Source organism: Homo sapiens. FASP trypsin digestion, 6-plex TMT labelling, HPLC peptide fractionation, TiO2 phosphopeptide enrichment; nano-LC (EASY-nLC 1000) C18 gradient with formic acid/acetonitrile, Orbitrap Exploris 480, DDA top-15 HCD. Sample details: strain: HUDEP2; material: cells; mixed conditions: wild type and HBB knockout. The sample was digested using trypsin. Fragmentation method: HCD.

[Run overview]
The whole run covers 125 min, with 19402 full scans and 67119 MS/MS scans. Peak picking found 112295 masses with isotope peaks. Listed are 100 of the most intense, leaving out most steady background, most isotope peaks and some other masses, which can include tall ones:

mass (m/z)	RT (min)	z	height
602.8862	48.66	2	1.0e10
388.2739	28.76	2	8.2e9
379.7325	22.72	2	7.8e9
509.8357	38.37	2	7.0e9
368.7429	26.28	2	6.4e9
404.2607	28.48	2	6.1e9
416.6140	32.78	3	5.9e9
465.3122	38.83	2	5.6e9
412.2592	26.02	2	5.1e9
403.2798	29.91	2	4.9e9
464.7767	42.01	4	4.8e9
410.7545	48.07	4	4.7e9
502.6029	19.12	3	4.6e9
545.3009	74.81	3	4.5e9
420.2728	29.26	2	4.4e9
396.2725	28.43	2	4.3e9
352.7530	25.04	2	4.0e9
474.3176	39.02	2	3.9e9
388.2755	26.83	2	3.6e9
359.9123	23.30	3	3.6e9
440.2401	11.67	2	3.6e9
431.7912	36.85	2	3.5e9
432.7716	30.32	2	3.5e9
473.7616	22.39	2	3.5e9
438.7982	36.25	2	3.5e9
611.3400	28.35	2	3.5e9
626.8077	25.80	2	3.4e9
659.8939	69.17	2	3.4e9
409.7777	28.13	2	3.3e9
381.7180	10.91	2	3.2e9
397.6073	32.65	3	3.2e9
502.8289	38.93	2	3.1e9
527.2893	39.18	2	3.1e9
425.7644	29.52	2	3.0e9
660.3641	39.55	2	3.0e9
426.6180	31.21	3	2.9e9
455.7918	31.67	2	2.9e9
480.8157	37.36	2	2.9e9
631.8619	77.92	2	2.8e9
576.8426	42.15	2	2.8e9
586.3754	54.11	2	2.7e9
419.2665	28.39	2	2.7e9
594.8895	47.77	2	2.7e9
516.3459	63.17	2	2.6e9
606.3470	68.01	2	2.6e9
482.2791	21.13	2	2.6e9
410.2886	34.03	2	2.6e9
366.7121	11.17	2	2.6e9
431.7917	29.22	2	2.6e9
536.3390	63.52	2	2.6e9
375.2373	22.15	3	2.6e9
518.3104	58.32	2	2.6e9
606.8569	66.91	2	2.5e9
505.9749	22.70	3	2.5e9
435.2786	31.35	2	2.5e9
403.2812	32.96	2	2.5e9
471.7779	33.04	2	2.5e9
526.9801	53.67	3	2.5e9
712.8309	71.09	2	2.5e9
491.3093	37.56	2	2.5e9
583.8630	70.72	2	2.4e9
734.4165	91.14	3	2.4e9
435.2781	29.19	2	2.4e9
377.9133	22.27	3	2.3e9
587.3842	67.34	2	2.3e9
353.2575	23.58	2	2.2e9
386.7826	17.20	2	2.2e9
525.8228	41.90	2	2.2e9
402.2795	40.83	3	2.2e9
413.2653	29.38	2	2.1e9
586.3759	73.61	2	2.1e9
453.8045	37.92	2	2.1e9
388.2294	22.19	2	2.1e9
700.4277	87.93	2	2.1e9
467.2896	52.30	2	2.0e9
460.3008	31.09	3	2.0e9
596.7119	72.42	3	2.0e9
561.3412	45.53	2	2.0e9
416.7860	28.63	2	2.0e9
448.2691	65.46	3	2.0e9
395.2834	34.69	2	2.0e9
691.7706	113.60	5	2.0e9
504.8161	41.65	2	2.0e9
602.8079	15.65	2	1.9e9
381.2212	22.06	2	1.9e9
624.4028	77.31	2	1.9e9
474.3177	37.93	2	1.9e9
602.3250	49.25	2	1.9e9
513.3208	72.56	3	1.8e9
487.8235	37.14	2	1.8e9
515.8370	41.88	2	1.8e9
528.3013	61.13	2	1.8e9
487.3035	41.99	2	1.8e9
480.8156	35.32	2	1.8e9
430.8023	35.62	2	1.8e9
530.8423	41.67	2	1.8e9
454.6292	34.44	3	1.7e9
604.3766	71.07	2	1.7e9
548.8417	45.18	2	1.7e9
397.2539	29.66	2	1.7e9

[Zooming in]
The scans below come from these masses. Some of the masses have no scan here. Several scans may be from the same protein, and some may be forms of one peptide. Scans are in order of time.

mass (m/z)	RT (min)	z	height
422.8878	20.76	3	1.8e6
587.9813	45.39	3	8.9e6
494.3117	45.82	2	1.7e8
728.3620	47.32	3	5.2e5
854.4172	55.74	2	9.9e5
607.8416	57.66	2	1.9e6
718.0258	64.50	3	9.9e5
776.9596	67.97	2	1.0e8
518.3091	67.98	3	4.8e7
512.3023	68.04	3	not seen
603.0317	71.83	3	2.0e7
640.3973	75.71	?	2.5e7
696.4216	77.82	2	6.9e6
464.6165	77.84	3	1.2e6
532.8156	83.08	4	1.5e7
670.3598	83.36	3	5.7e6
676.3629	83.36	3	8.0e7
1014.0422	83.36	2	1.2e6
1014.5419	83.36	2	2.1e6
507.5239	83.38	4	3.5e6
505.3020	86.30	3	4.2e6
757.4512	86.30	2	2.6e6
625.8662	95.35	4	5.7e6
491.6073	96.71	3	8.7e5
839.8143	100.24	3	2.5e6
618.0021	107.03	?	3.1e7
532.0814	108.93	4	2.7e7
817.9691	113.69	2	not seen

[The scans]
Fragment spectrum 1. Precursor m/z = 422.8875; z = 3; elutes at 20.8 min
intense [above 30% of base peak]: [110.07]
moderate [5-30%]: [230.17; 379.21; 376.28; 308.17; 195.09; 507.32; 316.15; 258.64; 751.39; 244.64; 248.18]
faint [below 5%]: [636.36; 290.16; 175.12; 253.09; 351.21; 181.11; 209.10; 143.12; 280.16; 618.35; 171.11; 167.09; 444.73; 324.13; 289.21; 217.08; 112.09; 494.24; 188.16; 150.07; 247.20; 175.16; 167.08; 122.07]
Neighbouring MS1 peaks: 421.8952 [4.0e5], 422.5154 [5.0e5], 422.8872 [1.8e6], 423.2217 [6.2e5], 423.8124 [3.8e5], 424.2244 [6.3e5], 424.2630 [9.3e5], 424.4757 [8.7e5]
Peak labels: 110.07 imm H, 143.12 internal-GL-CO, 167.09 a2, 171.11 internal-GL, 181.11 internal-AH-CO, 195.09 b2, 209.10 internal-AH, 230.17 tag ion, 253.09 internal-HD, 258.64 b5²⁺, 290.16 b3-H2O, 308.17 b3, 316.15 b6²⁺, 324.13 internal-AHD, 351.21 a4, 376.28 y1, 379.21 b4, 444.73 y5²⁺, 507.32 y2, 618.35 y3-H2O, 636.36 y3, 751.39 y4
Proposed sequence: HGLAHDEMK[+229.1629], almost certain, 99%
Protein: Thyroid hormone receptor-associated protein 3 (THRAP3, Q9Y2W1)

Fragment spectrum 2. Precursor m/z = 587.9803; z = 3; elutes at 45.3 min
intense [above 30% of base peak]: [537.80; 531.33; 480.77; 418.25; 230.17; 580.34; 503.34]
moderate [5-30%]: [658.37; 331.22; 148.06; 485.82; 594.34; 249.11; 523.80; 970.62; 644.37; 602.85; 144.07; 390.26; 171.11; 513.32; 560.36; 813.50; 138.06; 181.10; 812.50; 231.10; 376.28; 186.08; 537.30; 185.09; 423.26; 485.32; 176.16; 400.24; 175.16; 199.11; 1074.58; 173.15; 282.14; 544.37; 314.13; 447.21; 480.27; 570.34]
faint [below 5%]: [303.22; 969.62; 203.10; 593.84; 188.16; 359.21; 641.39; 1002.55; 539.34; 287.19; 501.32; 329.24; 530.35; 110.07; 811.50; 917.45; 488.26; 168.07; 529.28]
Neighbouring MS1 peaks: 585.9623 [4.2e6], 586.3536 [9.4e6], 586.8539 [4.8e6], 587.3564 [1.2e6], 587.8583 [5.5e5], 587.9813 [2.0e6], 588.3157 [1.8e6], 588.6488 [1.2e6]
Peak labels: 148.06 y1, 230.17 tag ion, 231.10 y2-H2O, 249.11 y2, 331.22 a1, 359.21 b1, 423.26 b3²⁺, 447.21 y4, 480.77 b4²⁺, 488.26 b2, 529.28 b5-NH3²⁺, 537.80 b5²⁺, 594.34 b6²⁺, 658.37 b7²⁺, 1074.58 b5
Proposed sequence: [+229.1629]-EEK[+229.1629]DNIQPTTE, almost certain, 99%
Protein: Thyroid hormone receptor-associated protein 3 (THRAP3, Q9Y2W1)

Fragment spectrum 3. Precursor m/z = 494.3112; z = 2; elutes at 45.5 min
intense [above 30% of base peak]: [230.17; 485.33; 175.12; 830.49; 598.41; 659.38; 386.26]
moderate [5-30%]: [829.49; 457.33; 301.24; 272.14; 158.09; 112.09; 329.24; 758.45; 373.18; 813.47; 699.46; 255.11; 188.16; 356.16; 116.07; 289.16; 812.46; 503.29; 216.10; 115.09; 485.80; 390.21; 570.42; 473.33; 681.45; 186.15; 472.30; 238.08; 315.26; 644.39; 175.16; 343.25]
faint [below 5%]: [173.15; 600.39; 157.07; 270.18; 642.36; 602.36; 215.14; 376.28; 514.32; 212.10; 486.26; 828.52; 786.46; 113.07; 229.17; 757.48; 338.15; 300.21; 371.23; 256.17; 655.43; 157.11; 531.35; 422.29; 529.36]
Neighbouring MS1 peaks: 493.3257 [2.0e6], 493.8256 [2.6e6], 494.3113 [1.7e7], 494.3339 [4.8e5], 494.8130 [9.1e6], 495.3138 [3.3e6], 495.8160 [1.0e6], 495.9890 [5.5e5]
Peak labels: 112.09 imm R-NH3, 157.11 y1-H2O, 158.09 y1-NH3, 175.12 y1, 215.14 internal-IT, 216.10 internal-TN, 230.17 tag ion, 270.18 internal-GVI, 272.14 y2-NH3, 289.16 y2, 301.24 a1, 329.24 b1, 371.23 internal-GVIT, 373.18 y3-NH3, 386.26 b2, 390.21 y3, 457.33 a3, 485.33 b3, 485.80 precursor-NH3²⁺, 486.26 y4-NH3, 503.29 y4, 570.42 a4, 598.41 b4, 602.36 y5, 642.36 y6-NH3, 659.38 y6, 681.45 b5-H2O, 699.46 b5
Proposed sequence: [+229.1629]-VGVITNR, almost certain, 99%
Protein: Small ribosomal subunit protein eS4, Y isoform 1 (RPS4Y1, P22090) (or a close relative)

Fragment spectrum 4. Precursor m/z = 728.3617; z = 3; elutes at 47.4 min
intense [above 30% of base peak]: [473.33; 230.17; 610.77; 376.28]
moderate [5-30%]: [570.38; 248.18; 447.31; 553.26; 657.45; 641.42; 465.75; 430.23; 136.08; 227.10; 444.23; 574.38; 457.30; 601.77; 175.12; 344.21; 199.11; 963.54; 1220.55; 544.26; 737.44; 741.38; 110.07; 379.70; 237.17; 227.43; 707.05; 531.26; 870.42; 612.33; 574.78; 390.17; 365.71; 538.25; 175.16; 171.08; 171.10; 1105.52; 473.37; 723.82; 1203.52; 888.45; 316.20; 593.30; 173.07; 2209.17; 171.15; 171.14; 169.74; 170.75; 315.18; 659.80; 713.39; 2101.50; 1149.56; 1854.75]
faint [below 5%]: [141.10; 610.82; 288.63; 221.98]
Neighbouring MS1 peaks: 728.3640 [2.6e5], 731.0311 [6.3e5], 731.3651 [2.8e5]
Peak labels: 136.08 imm Y, 199.11 internal-TP, 227.10 internal-PE, 230.17 tag ion, 237.17 y2²⁺, 315.18 b3²⁺, 344.21 b1, 376.28 y1, 379.70 b4²⁺, 390.17 internal-PEY, 444.23 b5²⁺, 473.33 y2, 544.26 b6-H2O²⁺, 553.26 b6²⁺, 574.38 y3, 601.77 b7-H2O²⁺, 610.77 b7²⁺, 612.33 b3-NH3, 723.82 b9²⁺, 737.44 y4, 741.38 b4-NH3, 870.42 b5-NH3, 963.54 y6, 1105.52 b6, 1203.52 b7-NH3, 1220.55 b7
Proposed sequence: [+229.1629]-NREEEW[+31.9898]DPEYTPK[+229.1629], highly likely, 90%
Protein: Thyroid hormone receptor-associated protein 3 (THRAP3, Q9Y2W1)

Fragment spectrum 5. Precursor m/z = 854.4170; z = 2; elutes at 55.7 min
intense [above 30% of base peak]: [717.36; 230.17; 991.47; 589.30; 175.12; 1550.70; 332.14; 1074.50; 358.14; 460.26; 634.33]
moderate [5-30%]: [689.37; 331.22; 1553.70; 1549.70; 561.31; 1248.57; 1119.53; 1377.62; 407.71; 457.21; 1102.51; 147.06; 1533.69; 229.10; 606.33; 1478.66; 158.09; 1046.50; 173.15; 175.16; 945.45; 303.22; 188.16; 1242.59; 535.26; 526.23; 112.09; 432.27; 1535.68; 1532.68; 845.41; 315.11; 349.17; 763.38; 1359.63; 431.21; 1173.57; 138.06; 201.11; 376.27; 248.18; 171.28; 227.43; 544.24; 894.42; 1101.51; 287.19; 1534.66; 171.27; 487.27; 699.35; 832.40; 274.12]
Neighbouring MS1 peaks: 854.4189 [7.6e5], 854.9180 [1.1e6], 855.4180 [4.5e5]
Peak labels: 112.09 imm R-NH3, 158.09 y1-NH3, 175.12 y1, 201.11 internal-PM-CO, 229.10 internal-PM, 230.17 tag ion, 274.12 internal-VC[+71.0371], 303.22 a1, 331.22 b1, 332.14 y2-NH3, 349.17 y2, 358.14 internal-PME, 431.21 y3-NH3, 432.27 a2, 457.21 internal-PMEV, 460.26 b2, 535.26 y4, 544.24 internal-PMEVS, 561.31 a3, 589.30 b3, 634.33 y5, 689.37 a4, 699.35 b4-H2O, 717.36 b4, 763.38 y6, 845.41 precursor-H2O²⁺, 894.42 y7, 945.45 b6, 991.47 y8, 1046.50 a7, 1074.50 b7, 1101.51 y9-H2O, 1102.51 y9-NH3, 1119.53 y9, 1173.57 b8, 1242.59 b9-H2O, 1248.57 y10, 1377.62 y11
Proposed sequence: [+229.1629]-TEEQPMEVSVC[+71.0371]R, highly likely, 90%
Protein: Condensin-2 complex subunit H2 (NCAPH2, Q6IBW4)

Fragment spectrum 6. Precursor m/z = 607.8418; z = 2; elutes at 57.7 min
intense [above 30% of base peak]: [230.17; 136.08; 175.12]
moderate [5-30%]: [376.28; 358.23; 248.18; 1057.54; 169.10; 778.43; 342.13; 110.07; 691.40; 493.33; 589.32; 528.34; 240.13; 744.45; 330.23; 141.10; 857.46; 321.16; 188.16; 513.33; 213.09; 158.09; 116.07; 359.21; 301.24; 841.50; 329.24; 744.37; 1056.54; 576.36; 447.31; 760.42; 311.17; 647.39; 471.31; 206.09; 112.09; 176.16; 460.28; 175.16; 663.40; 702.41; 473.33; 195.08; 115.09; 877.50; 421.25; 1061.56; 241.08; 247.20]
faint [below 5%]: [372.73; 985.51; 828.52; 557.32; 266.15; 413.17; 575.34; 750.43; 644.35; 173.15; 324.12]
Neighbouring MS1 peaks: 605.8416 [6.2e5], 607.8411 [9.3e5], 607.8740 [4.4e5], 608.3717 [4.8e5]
Peak labels: 112.09 imm R-NH3, 136.08 imm Y, 158.09 y1-NH3, 175.12 y1, 230.17 tag ion, 321.16 y2-NH3, 330.23 a1, 358.23 b1, 471.31 b2, 528.34 b3, 663.40 a4, 691.40 b4, 744.37 y6, 750.43 a5, 760.42 b5-H2O, 778.43 b5, 857.46 y7, 877.50 b6
Proposed sequence: [+229.1629]-QLGYSVYR, almost certain, 99%
Protein: N-alpha-acetyltransferase 20 (NAA20, P61599)

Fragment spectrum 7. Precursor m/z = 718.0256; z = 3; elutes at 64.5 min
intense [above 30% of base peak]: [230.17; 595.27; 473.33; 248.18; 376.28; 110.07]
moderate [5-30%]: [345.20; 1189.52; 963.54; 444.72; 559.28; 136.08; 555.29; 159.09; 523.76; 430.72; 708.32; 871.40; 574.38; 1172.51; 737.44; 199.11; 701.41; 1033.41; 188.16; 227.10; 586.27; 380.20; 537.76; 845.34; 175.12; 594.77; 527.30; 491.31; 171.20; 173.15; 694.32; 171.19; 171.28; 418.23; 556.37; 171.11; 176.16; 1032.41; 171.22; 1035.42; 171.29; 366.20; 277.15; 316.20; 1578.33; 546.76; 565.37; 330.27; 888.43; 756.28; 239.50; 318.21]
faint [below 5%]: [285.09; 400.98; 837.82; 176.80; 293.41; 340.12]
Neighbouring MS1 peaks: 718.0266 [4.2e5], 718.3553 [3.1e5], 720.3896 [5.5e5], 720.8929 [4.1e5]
Relative to scan 4, this peptide measures about 31.01 Da lighter. Shared peaks include that scan's y1, y2, y3, y4 and y6. Shifted by that mass, divided by the ion's charge: that scan's b6²⁺ to 537.76, b7 to 1189.52, b7²⁺ to 595.27, b9²⁺ to 708.32.
Peak labels: 136.08 imm Y, 159.09 imm W, 171.11 internal-TP-CO, 199.11 internal-TP, 227.10 internal-PE, 230.17 tag ion, 345.20 b1, 376.28 y1, 380.20 b4²⁺, 444.72 b5²⁺, 473.33 y2, 537.76 b6²⁺, 556.37 y3-H2O, 574.38 y3, 586.27 b7-H2O²⁺, 595.27 b7²⁺, 708.32 b9²⁺, 737.44 y4, 871.40 b5-NH3, 888.43 b5, 963.54 y6, 1172.51 b7-NH3, 1189.52 b7
Proposed sequence: [+229.1629]-N[+0.9840]REEEWDPEYTPK[+229.1629], almost certain, 99%
Protein: Thyroid hormone receptor-associated protein 3 (THRAP3, Q9Y2W1)

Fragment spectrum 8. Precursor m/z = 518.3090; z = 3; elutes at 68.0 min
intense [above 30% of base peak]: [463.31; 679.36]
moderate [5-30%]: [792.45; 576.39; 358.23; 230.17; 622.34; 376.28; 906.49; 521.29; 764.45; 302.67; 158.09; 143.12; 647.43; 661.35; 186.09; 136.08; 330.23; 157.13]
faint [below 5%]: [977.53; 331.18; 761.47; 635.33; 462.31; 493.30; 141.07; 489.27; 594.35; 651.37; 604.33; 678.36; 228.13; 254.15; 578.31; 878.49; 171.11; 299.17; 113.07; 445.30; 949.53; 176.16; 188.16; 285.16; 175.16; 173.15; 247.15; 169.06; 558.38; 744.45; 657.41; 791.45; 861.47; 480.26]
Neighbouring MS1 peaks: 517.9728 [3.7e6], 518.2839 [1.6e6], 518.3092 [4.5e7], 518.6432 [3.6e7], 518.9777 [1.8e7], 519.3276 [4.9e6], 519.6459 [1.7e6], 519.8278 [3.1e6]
Peak labels: 136.08 imm Y, 143.12 internal-GI-CO, 158.09 internal-NA-CO, 171.11 internal-GI, 186.09 internal-NA, 228.13 internal-IN, 230.17 tag ion, 285.16 internal-GIN, 299.17 internal-INA, 330.23 a1, 358.23 b1, 376.28 y1, 445.30 y2-H2O, 463.31 y2, 493.30 a2, 521.29 b2, 558.38 y3-H2O, 576.39 y3, 594.35 a3, 604.33 b3-H2O, 622.34 b3, 647.43 y4, 651.37 a4, 661.35 b4-H2O, 679.36 b4, 744.45 y5-NH3, 761.47 y5, 764.45 a5, 792.45 b5, 878.49 a6, 906.49 b6, 949.53 a7, 977.53 b7
Proposed sequence: [+229.1629]-QYTGINAISK[+229.1629], almost certain, 99%
Protein: Actin-related protein 3 (ACTR3, P61158)

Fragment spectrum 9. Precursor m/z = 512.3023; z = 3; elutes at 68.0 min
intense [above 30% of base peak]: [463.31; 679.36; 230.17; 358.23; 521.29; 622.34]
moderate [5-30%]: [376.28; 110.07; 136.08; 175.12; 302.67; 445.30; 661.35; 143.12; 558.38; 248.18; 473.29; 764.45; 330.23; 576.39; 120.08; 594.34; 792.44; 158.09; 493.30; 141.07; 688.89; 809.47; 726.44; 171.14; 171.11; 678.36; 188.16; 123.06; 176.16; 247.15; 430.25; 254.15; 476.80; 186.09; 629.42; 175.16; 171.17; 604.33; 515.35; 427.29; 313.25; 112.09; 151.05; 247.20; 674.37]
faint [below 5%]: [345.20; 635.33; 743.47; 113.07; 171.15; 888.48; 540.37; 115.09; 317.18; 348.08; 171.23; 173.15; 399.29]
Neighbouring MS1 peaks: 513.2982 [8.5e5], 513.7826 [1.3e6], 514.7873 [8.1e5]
Peak labels: no assignments
Proposed sequence: unassigned

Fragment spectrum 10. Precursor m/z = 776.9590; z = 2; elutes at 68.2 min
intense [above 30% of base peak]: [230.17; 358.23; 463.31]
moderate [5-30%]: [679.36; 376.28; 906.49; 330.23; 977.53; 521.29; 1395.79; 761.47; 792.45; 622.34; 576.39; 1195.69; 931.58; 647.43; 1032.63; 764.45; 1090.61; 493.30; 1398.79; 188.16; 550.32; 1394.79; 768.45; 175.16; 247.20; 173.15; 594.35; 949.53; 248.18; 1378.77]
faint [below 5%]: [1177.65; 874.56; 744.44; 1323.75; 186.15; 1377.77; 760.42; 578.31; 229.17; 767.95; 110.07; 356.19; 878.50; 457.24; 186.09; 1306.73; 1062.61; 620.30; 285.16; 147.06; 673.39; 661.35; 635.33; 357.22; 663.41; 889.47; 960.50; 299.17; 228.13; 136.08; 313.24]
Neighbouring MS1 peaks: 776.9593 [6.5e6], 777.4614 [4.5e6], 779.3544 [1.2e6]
Same neutral mass as scan 8, in a different charge state and at about the same time. The peaks in common include that scan's b5, b6, b7, y1, y2, y3, y4 and y5.
Peak labels: 136.08 imm Y, 186.09 internal-NA, 228.13 internal-IN, 230.17 tag ion, 285.16 internal-GIN, 299.17 internal-INA, 330.23 a1, 356.19 internal-GINA, 358.23 b1, 376.28 y1, 463.31 y2, 493.30 a2, 521.29 b2, 576.39 y3, 594.35 a3, 622.34 b3, 647.43 y4, 661.35 b4-H2O, 679.36 b4, 744.44 y5-NH3, 761.47 y5, 764.45 a5, 767.95 precursor-H2O²⁺, 768.45 precursor-NH3²⁺, 792.45 b5, 874.56 y6, 878.50 a6, 889.47 b6-NH3, 906.49 b6, 931.58 y7, 949.53 a7, 960.50 b7-NH3, 977.53 b7, 1032.63 y8, 1062.61 a8, 1090.61 b8, 1177.65 b9, 1195.69 y9
Proposed sequence: [+229.1629]-QYTGINAISK[+229.1629], almost certain, 99%
Protein: Actin-related protein 3 (ACTR3, P61158)

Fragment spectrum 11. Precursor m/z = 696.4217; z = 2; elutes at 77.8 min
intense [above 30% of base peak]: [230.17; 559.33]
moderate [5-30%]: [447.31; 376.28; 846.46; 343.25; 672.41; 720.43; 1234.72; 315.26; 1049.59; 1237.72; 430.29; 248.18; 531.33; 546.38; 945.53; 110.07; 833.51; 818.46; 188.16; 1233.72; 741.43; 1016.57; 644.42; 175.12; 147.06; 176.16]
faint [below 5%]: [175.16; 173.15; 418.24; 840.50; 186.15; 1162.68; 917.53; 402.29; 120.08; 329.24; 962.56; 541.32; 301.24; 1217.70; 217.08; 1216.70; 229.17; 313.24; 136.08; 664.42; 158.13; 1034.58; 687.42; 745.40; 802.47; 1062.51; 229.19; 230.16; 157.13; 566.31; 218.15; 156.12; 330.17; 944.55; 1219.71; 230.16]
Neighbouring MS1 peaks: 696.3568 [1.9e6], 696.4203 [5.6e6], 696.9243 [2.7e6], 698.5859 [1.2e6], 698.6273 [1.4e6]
Peak labels: 217.08 internal-SE, 230.17 tag ion, 315.26 a1, 330.17 internal-SEI, 343.25 b1, 376.28 y1, 402.29 a2, 430.29 b2, 447.31 y2, 531.33 a3, 541.32 b3-H2O, 546.38 y3, 559.33 b3, 644.42 a4, 672.41 b4, 687.42 precursor-H2O²⁺, 720.43 y4, 818.46 a5, 833.51 y5, 846.46 b5, 917.53 a6, 944.55 y6-H2O, 945.53 b6, 962.56 y6, 1016.57 b7, 1049.59 y7
Proposed sequence: [+229.1629]-LSEIC[+71.0371]VAK[+229.1629], highly likely, 90%
Protein: E3 ubiquitin-protein ligase listerin (LTN1, O94822)

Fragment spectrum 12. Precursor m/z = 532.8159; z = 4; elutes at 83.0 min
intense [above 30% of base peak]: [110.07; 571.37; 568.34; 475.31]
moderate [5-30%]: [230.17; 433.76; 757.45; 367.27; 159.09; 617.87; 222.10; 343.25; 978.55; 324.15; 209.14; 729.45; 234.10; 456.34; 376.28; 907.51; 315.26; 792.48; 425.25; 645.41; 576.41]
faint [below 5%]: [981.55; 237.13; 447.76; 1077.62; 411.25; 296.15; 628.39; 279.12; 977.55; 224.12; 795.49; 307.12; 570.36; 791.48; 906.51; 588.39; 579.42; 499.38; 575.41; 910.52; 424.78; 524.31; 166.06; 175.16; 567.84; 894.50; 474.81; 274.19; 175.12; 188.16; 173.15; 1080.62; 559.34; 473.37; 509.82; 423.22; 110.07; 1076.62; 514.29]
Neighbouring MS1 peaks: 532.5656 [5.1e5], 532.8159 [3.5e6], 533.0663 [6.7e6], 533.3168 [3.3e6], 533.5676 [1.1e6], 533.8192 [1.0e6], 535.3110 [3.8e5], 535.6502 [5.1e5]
Peak labels: 110.07 imm H, 159.09 imm W, 209.14 internal-HV-CO, 230.17 tag ion, 237.13 internal-HV, 296.15 internal-WH-CO, 315.26 a1, 324.15 internal-WH, 343.25 b1, 367.27 y2²⁺, 376.28 y1, 423.22 internal-WHV, 424.78 y3²⁺, 447.76 b5²⁺, 456.34 b2, 475.31 y4²⁺, 524.31 y5-NH3²⁺, 559.34 y6-H2O²⁺, 568.34 y6²⁺, 571.37 b3, 617.87 y7²⁺, 729.45 a4, 757.45 b4, 894.50 b5
Proposed sequence: [+229.1629]-ILDWHVAN[+0.9840]TDK[+229.1629]K[+229.1629], almost certain, 98%
Protein: Transaldolase (TALDO1, P37837)

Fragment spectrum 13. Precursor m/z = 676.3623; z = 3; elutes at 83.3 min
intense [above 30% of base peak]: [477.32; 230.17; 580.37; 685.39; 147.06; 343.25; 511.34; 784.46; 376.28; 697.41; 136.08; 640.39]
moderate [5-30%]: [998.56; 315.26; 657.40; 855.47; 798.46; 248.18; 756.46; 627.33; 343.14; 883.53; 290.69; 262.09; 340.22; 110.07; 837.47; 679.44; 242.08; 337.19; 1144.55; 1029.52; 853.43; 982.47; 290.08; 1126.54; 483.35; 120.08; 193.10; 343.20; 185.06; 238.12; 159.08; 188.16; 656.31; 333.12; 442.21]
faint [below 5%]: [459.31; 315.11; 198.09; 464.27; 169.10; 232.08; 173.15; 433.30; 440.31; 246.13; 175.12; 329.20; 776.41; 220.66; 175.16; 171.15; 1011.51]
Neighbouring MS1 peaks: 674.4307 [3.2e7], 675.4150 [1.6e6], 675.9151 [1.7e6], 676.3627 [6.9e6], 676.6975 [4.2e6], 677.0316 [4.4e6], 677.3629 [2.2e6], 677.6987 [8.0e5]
Peak labels: 136.08 imm Y, 159.08 internal-GT, 169.10 internal-PA, 230.17 tag ion, 232.08 internal-C[+71.0371]G, 262.09 internal-DC[+71.0371]-CO, 290.08 internal-DC[+71.0371], 315.11 internal-C[+71.0371]GT-H2O, 315.26 a1, 333.12 internal-C[+71.0371]GT, 343.14 internal-PAC[+71.0371], 343.25 b1, 376.28 y1, 440.31 b2, 442.21 internal-PAC[+71.0371]V, 459.31 y2-H2O, 477.32 y2, 483.35 a3, 511.34 b3, 640.39 y3, 656.31 internal-PAC[+71.0371]VVD, 657.40 a4, 685.39 b4, 697.41 y4, 756.46 a5, 784.46 b5, 798.46 y5, 837.47 y6-H2O, 855.47 y6, 883.53 b6, 998.56 b7, 1011.51 y7-H2O, 1029.52 y7, 1126.54 y8-H2O, 1144.55 y8
Proposed sequence: [+229.1629]-LPAC[+71.0371]VVDC[+71.0371]GTGYTK[+229.1629], highly likely, 90%
Protein: Actin-related protein 3 (ACTR3, P61158)

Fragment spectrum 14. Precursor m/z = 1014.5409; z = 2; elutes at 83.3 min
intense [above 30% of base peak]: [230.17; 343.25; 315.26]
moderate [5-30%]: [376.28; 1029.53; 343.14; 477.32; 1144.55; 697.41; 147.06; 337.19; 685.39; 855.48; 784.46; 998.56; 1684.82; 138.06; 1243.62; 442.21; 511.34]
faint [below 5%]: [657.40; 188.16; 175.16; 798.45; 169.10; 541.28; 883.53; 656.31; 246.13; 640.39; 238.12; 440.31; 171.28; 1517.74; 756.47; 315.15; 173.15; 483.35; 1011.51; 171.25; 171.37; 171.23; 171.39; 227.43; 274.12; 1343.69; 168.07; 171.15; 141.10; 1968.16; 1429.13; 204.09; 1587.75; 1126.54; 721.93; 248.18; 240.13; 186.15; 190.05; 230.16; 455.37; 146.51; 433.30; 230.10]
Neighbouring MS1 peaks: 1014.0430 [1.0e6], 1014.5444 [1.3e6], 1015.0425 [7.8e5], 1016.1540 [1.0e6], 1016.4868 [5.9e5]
Peak labels: 141.10 internal-PA-CO, 169.10 internal-PA, 230.17 tag ion, 246.13 internal-C[+71.0371]V-CO, 274.12 internal-C[+71.0371]V, 315.26 a1, 343.14 internal-PAC[+71.0371], 343.25 b1, 376.28 y1, 440.31 b2, 442.21 internal-PAC[+71.0371]V, 477.32 y2, 483.35 a3, 511.34 b3, 541.28 internal-PAC[+71.0371]VV, 640.39 y3, 656.31 internal-PAC[+71.0371]VVD, 657.40 a4, 685.39 b4, 697.41 y4, 756.47 a5, 784.46 b5, 798.45 y5, 855.48 y6, 883.53 b6, 998.56 b7, 1011.51 y7-H2O, 1029.53 y7, 1126.54 y8-H2O, 1144.55 y8, 1243.62 y9, 1587.75 y12, 1684.82 y13
Proposed sequence: [+229.1629]-LPAC[+71.0371]VVDC[+71.0371]GTGYTK[+229.1629] picked at isotope +1, highly likely, 90%
Protein: Actin-related protein 3 (ACTR3, P61158)

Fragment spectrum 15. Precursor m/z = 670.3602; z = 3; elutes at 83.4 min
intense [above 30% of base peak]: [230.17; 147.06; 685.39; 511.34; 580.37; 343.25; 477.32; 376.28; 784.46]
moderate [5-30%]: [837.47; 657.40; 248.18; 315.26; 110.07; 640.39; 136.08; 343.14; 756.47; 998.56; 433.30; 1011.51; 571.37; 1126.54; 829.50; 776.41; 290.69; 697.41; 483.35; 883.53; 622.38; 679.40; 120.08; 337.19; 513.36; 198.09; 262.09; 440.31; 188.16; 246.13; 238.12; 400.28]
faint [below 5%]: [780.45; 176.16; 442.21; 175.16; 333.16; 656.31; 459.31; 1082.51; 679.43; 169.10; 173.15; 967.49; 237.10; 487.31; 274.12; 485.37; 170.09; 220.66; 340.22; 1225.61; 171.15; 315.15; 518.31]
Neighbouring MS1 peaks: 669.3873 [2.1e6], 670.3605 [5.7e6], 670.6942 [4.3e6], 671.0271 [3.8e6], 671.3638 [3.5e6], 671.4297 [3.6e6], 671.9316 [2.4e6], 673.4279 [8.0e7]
Peak labels: 136.08 imm Y, 169.10 internal-PA, 198.09 internal-GT[-18.0106]G, 230.17 tag ion, 246.13 internal-C[+71.0371]V-CO, 274.12 internal-C[+71.0371]V, 315.26 a1, 343.14 internal-PAC[+71.0371], 343.25 b1, 376.28 y1, 440.31 b2, 442.21 internal-PAC[+71.0371]V, 459.31 y2-H2O, 477.32 y2, 483.35 a3, 511.34 b3, 622.38 y3-H2O, 640.39 y3, 656.31 internal-PAC[+71.0371]VVD, 657.40 a4, 679.40 y4-H2O, 685.39 b4, 697.41 y4, 756.47 a5, 780.45 y5, 784.46 b5, 837.47 y6, 883.53 b6, 998.56 b7, 1011.51 y7, 1126.54 y8, 1225.61 y9
Proposed sequence: [+229.1629]-LPAC[+71.0371]VVDC[+71.0371]GT[-18.0106]GYTK[+229.1629], about even, 40%
Protein: Actin-related protein 3 (ACTR3, P61158), if the peptide is right

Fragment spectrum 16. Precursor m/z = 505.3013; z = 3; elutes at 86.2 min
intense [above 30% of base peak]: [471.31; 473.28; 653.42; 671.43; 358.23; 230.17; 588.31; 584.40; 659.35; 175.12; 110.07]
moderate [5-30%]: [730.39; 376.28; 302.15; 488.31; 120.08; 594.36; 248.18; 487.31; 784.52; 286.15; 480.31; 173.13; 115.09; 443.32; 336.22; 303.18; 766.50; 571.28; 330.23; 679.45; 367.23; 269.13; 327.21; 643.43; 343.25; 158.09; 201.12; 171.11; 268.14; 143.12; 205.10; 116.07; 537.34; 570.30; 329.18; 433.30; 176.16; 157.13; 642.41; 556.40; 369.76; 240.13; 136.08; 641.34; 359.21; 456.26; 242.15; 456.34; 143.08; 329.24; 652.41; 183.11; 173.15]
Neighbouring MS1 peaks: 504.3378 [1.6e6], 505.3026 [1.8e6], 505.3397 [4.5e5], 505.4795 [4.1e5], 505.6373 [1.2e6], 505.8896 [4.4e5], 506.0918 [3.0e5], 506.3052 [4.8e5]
Peak labels: 115.09 internal-AA-CO, 143.08 internal-AA, 143.12 internal-GI-CO, 158.09 y1-NH3, 171.11 internal-GI, 173.13 internal-LS-CO, 175.12 y1, 183.11 internal-LS-H2O, 201.12 internal-LS, 230.17 tag ion, 242.15 internal-IQ, 286.15 y2-NH3, 303.18 y2, 330.23 a1, 358.23 b1, 443.32 a2, 456.26 y4-NH3, 471.31 b2, 473.28 y4, 556.40 a3, 571.28 y5-NH3, 584.40 b3, 588.31 y5, 643.43 a4, 653.42 b4-H2O, 659.35 y6, 671.43 b4, 730.39 y7, 766.50 b5-H2O, 784.52 b5
Proposed sequence: [+229.1629]-QLLSLAAN[+0.9840]GIQR, almost certain, 99%
Protein: Nucleoporin p58/p45 (NUP58, Q9BVL2)

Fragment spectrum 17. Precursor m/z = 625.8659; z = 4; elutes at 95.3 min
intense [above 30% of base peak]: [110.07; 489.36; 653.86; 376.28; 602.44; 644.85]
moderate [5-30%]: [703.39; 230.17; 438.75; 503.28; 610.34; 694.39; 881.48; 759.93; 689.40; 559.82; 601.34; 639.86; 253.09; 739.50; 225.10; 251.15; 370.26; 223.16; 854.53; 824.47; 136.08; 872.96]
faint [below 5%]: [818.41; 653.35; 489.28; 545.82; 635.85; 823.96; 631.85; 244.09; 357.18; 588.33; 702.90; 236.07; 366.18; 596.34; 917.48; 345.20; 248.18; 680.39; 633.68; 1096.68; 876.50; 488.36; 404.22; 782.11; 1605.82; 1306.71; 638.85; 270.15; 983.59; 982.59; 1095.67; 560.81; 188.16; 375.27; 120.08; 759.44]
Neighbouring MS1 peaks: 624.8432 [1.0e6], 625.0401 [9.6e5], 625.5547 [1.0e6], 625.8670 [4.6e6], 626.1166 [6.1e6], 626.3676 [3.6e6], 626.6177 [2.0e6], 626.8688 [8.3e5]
Peak labels: 110.07 imm H, 223.16 internal-HL-CO, 225.10 internal-DH-CO, 230.17 tag ion, 244.09 internal-QD, 251.15 internal-HL, 253.09 internal-DH, 357.18 internal-LQD, 366.18 internal-DHL, 370.26 y4²⁺, 376.28 y1, 404.22 b1, 438.75 b3²⁺, 489.36 y2, 503.28 b4²⁺, 559.82 b5²⁺, 601.34 b6-H2O²⁺, 602.44 y3, 610.34 b6²⁺, 633.68 b12³⁺, 644.85 b7-H2O²⁺, 653.86 b7²⁺, 694.39 b8-H2O²⁺, 703.39 b8²⁺, 739.50 y4, 759.93 b9²⁺, 823.96 b10²⁺, 824.47 b10²⁺ M+1, 854.53 y5, 872.96 b11-NH3²⁺, 876.50 b3, 881.48 b11²⁺, 982.59 y6, 983.59 y6 M+1, 1095.67 y7, 1096.68 y7 M+1, 1306.71 b7
Proposed sequence: [+229.1629]-C[+71.0371]K[+229.1629]DEITSVLQDHLIK[+229.1629], highly likely, 90%
Protein: E3 ubiquitin-protein ligase listerin (LTN1, O94822)

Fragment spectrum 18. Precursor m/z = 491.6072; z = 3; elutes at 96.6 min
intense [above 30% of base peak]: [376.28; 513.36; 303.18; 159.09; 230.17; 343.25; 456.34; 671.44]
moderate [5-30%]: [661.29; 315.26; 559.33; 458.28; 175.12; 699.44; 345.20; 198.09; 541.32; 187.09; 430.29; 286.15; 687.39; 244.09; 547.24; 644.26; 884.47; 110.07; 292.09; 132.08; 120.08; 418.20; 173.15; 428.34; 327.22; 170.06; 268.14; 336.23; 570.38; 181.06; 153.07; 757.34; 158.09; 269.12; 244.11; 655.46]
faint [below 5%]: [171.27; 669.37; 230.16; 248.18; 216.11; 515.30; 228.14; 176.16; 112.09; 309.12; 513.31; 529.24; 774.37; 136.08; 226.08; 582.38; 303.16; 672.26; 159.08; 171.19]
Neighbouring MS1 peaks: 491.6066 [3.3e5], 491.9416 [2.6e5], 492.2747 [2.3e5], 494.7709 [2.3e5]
Peak labels: 112.09 imm R-NH3, 158.09 y1-NH3, 159.09 imm W, 175.12 y1, 216.11 internal-GW-CO, 226.08 internal-NE-H2O, 228.14 internal-LN, 230.17 tag ion, 244.09 internal-NE, 244.11 internal-GW, 286.15 y2-NH3, 303.18 y2, 315.26 a1, 343.25 b1, 418.20 y3, 428.34 a2, 456.34 b2, 513.36 b3, 529.24 y4-H2O, 547.24 y4, 644.26 y5-NH3, 661.29 y5, 671.44 a4, 699.44 b4, 757.34 y6-NH3, 774.37 y6
Proposed sequence: [+229.1629]-LIGWLNEDQR, almost certain, 99%
Protein: E3 ubiquitin-protein ligase listerin (LTN1, O94822)

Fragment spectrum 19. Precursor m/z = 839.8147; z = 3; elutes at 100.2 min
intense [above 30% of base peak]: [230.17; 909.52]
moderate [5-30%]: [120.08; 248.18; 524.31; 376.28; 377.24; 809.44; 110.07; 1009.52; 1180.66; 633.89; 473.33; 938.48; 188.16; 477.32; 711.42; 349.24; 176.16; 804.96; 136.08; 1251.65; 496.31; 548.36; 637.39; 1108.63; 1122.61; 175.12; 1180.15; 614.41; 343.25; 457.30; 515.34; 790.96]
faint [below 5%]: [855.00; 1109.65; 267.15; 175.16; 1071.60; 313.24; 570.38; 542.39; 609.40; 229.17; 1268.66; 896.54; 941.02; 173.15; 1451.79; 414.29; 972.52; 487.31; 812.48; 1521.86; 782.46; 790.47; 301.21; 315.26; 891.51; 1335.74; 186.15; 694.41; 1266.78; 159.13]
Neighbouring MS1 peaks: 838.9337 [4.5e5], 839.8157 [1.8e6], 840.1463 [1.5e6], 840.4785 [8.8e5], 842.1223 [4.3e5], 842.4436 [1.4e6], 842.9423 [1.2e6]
Peak labels: 120.08 imm F, 136.08 imm Y, 230.17 tag ion, 349.24 a1, 376.28 y1, 377.24 b1, 477.32 y2, 487.31 internal-EK[+229.1629], 496.31 a2, 524.31 b2, 548.36 y3, 609.40 a3, 633.89 y7²⁺, 637.39 b3, 694.41 b4, 711.42 y4, 804.96 b10²⁺, 809.44 b5, 855.00 y11²⁺, 891.51 y6-H2O, 909.52 y6, 938.48 b6, 941.02 y13²⁺, 1009.52 b7, 1122.61 b8, 1251.65 b9, 1266.78 y7
Proposed sequence: [+229.1629]-FFIGDEAIEK[+229.1629]PTYATK[+229.1629], almost certain, 99%
Protein: Actin-related protein 3 (ACTR3, P61158)

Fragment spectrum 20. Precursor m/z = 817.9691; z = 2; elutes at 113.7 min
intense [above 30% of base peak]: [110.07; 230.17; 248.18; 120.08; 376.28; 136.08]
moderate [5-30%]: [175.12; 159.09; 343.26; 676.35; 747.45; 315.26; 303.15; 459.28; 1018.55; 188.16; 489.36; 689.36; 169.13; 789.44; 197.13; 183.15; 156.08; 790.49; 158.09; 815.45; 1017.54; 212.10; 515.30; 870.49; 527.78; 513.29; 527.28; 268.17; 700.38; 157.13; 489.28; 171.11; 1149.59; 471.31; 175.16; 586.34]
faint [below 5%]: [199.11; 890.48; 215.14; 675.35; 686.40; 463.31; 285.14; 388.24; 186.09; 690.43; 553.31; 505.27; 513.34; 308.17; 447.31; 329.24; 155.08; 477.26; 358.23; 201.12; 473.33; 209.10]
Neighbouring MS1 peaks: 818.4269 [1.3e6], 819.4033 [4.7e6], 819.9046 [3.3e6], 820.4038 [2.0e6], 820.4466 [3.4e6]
Peak labels: no assignments
Proposed sequence: no reliable match

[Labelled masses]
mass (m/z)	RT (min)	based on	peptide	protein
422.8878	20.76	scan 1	HGLAHDEMK[+229.1629]	THRAP3
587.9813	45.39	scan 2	[+229.1629]-EEK[+229.1629]DNIQPTTE	THRAP3
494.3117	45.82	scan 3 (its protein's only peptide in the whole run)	[+229.1629]-VGVITNR	RPS4Y1 (or a close relative) (rests on one peptide)
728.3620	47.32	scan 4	[+229.1629]-NREEEW[+31.9898]DPEYTPK[+229.1629]	THRAP3
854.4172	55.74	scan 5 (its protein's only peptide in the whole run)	[+229.1629]-TEEQPMEVSVC[+71.0371]R	NCAPH2 (rests on one peptide)
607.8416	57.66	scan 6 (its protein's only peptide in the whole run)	[+229.1629]-QLGYSVYR	NAA20 (rests on one peptide)
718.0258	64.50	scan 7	[+229.1629]-N[+0.9840]REEEWDPEYTPK[+229.1629]	THRAP3
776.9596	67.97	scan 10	[+229.1629]-QYTGINAISK[+229.1629]	ACTR3
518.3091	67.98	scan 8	[+229.1629]-QYTGINAISK[+229.1629]	ACTR3
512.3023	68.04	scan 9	not assigned	-
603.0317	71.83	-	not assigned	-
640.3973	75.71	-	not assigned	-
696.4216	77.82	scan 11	[+229.1629]-LSEIC[+71.0371]VAK[+229.1629]	LTN1
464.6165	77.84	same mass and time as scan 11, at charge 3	[+229.1629]-LSEIC[+71.0371]VAK[+229.1629]	LTN1
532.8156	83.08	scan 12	[+229.1629]-ILDWHVAN[+0.9840]TDK[+229.1629]K[+229.1629]	TALDO1
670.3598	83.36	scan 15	[+229.1629]-LPAC[+71.0371]VVDC[+71.0371]GT[-18.0106]GYTK[+229.1629] (only a guess)	ACTR3, if the peptide is right
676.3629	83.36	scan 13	[+229.1629]-LPAC[+71.0371]VVDC[+71.0371]GTGYTK[+229.1629]	ACTR3
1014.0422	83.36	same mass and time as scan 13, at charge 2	[+229.1629]-LPAC[+71.0371]VVDC[+71.0371]GTGYTK[+229.1629]	ACTR3
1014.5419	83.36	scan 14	[+229.1629]-LPAC[+71.0371]VVDC[+71.0371]GTGYTK[+229.1629] picked at isotope +1	ACTR3
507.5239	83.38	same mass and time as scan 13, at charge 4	[+229.1629]-LPAC[+71.0371]VVDC[+71.0371]GTGYTK[+229.1629]	ACTR3
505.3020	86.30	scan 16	[+229.1629]-QLLSLAAN[+0.9840]GIQR	NUP58
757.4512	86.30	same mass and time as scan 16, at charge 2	[+229.1629]-QLLSLAAN[+0.9840]GIQR	NUP58
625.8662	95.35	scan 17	[+229.1629]-C[+71.0371]K[+229.1629]DEITSVLQDHLIK[+229.1629]	LTN1
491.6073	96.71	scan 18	[+229.1629]-LIGWLNEDQR	LTN1
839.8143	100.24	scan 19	[+229.1629]-FFIGDEAIEK[+229.1629]PTYATK[+229.1629]	ACTR3
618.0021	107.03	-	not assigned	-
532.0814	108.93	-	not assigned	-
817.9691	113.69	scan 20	not assigned	-

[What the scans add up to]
- Scans 1, 2, 4 and 7: 3 peptides of Thyroid hormone receptor-associated protein 3 (THRAP3, Q9Y2W1). These scans cover residues 689-697, 864-876 and 945-955 of its 955 residues.
- Scans 8, 10, 13, 14 and 19: 3 peptides of Actin-related protein 3 (ACTR3, P61158). These scans cover residues 5-18, 60-75 and 255-264 of its 418 residues. Scan 15 may belong here too.
- Scans 11, 17 and 18: 3 peptides of E3 ubiquitin-protein ligase listerin (LTN1, O94822). These scans cover residues 186-200, 494-501 and 666-675 of its 1766 residues.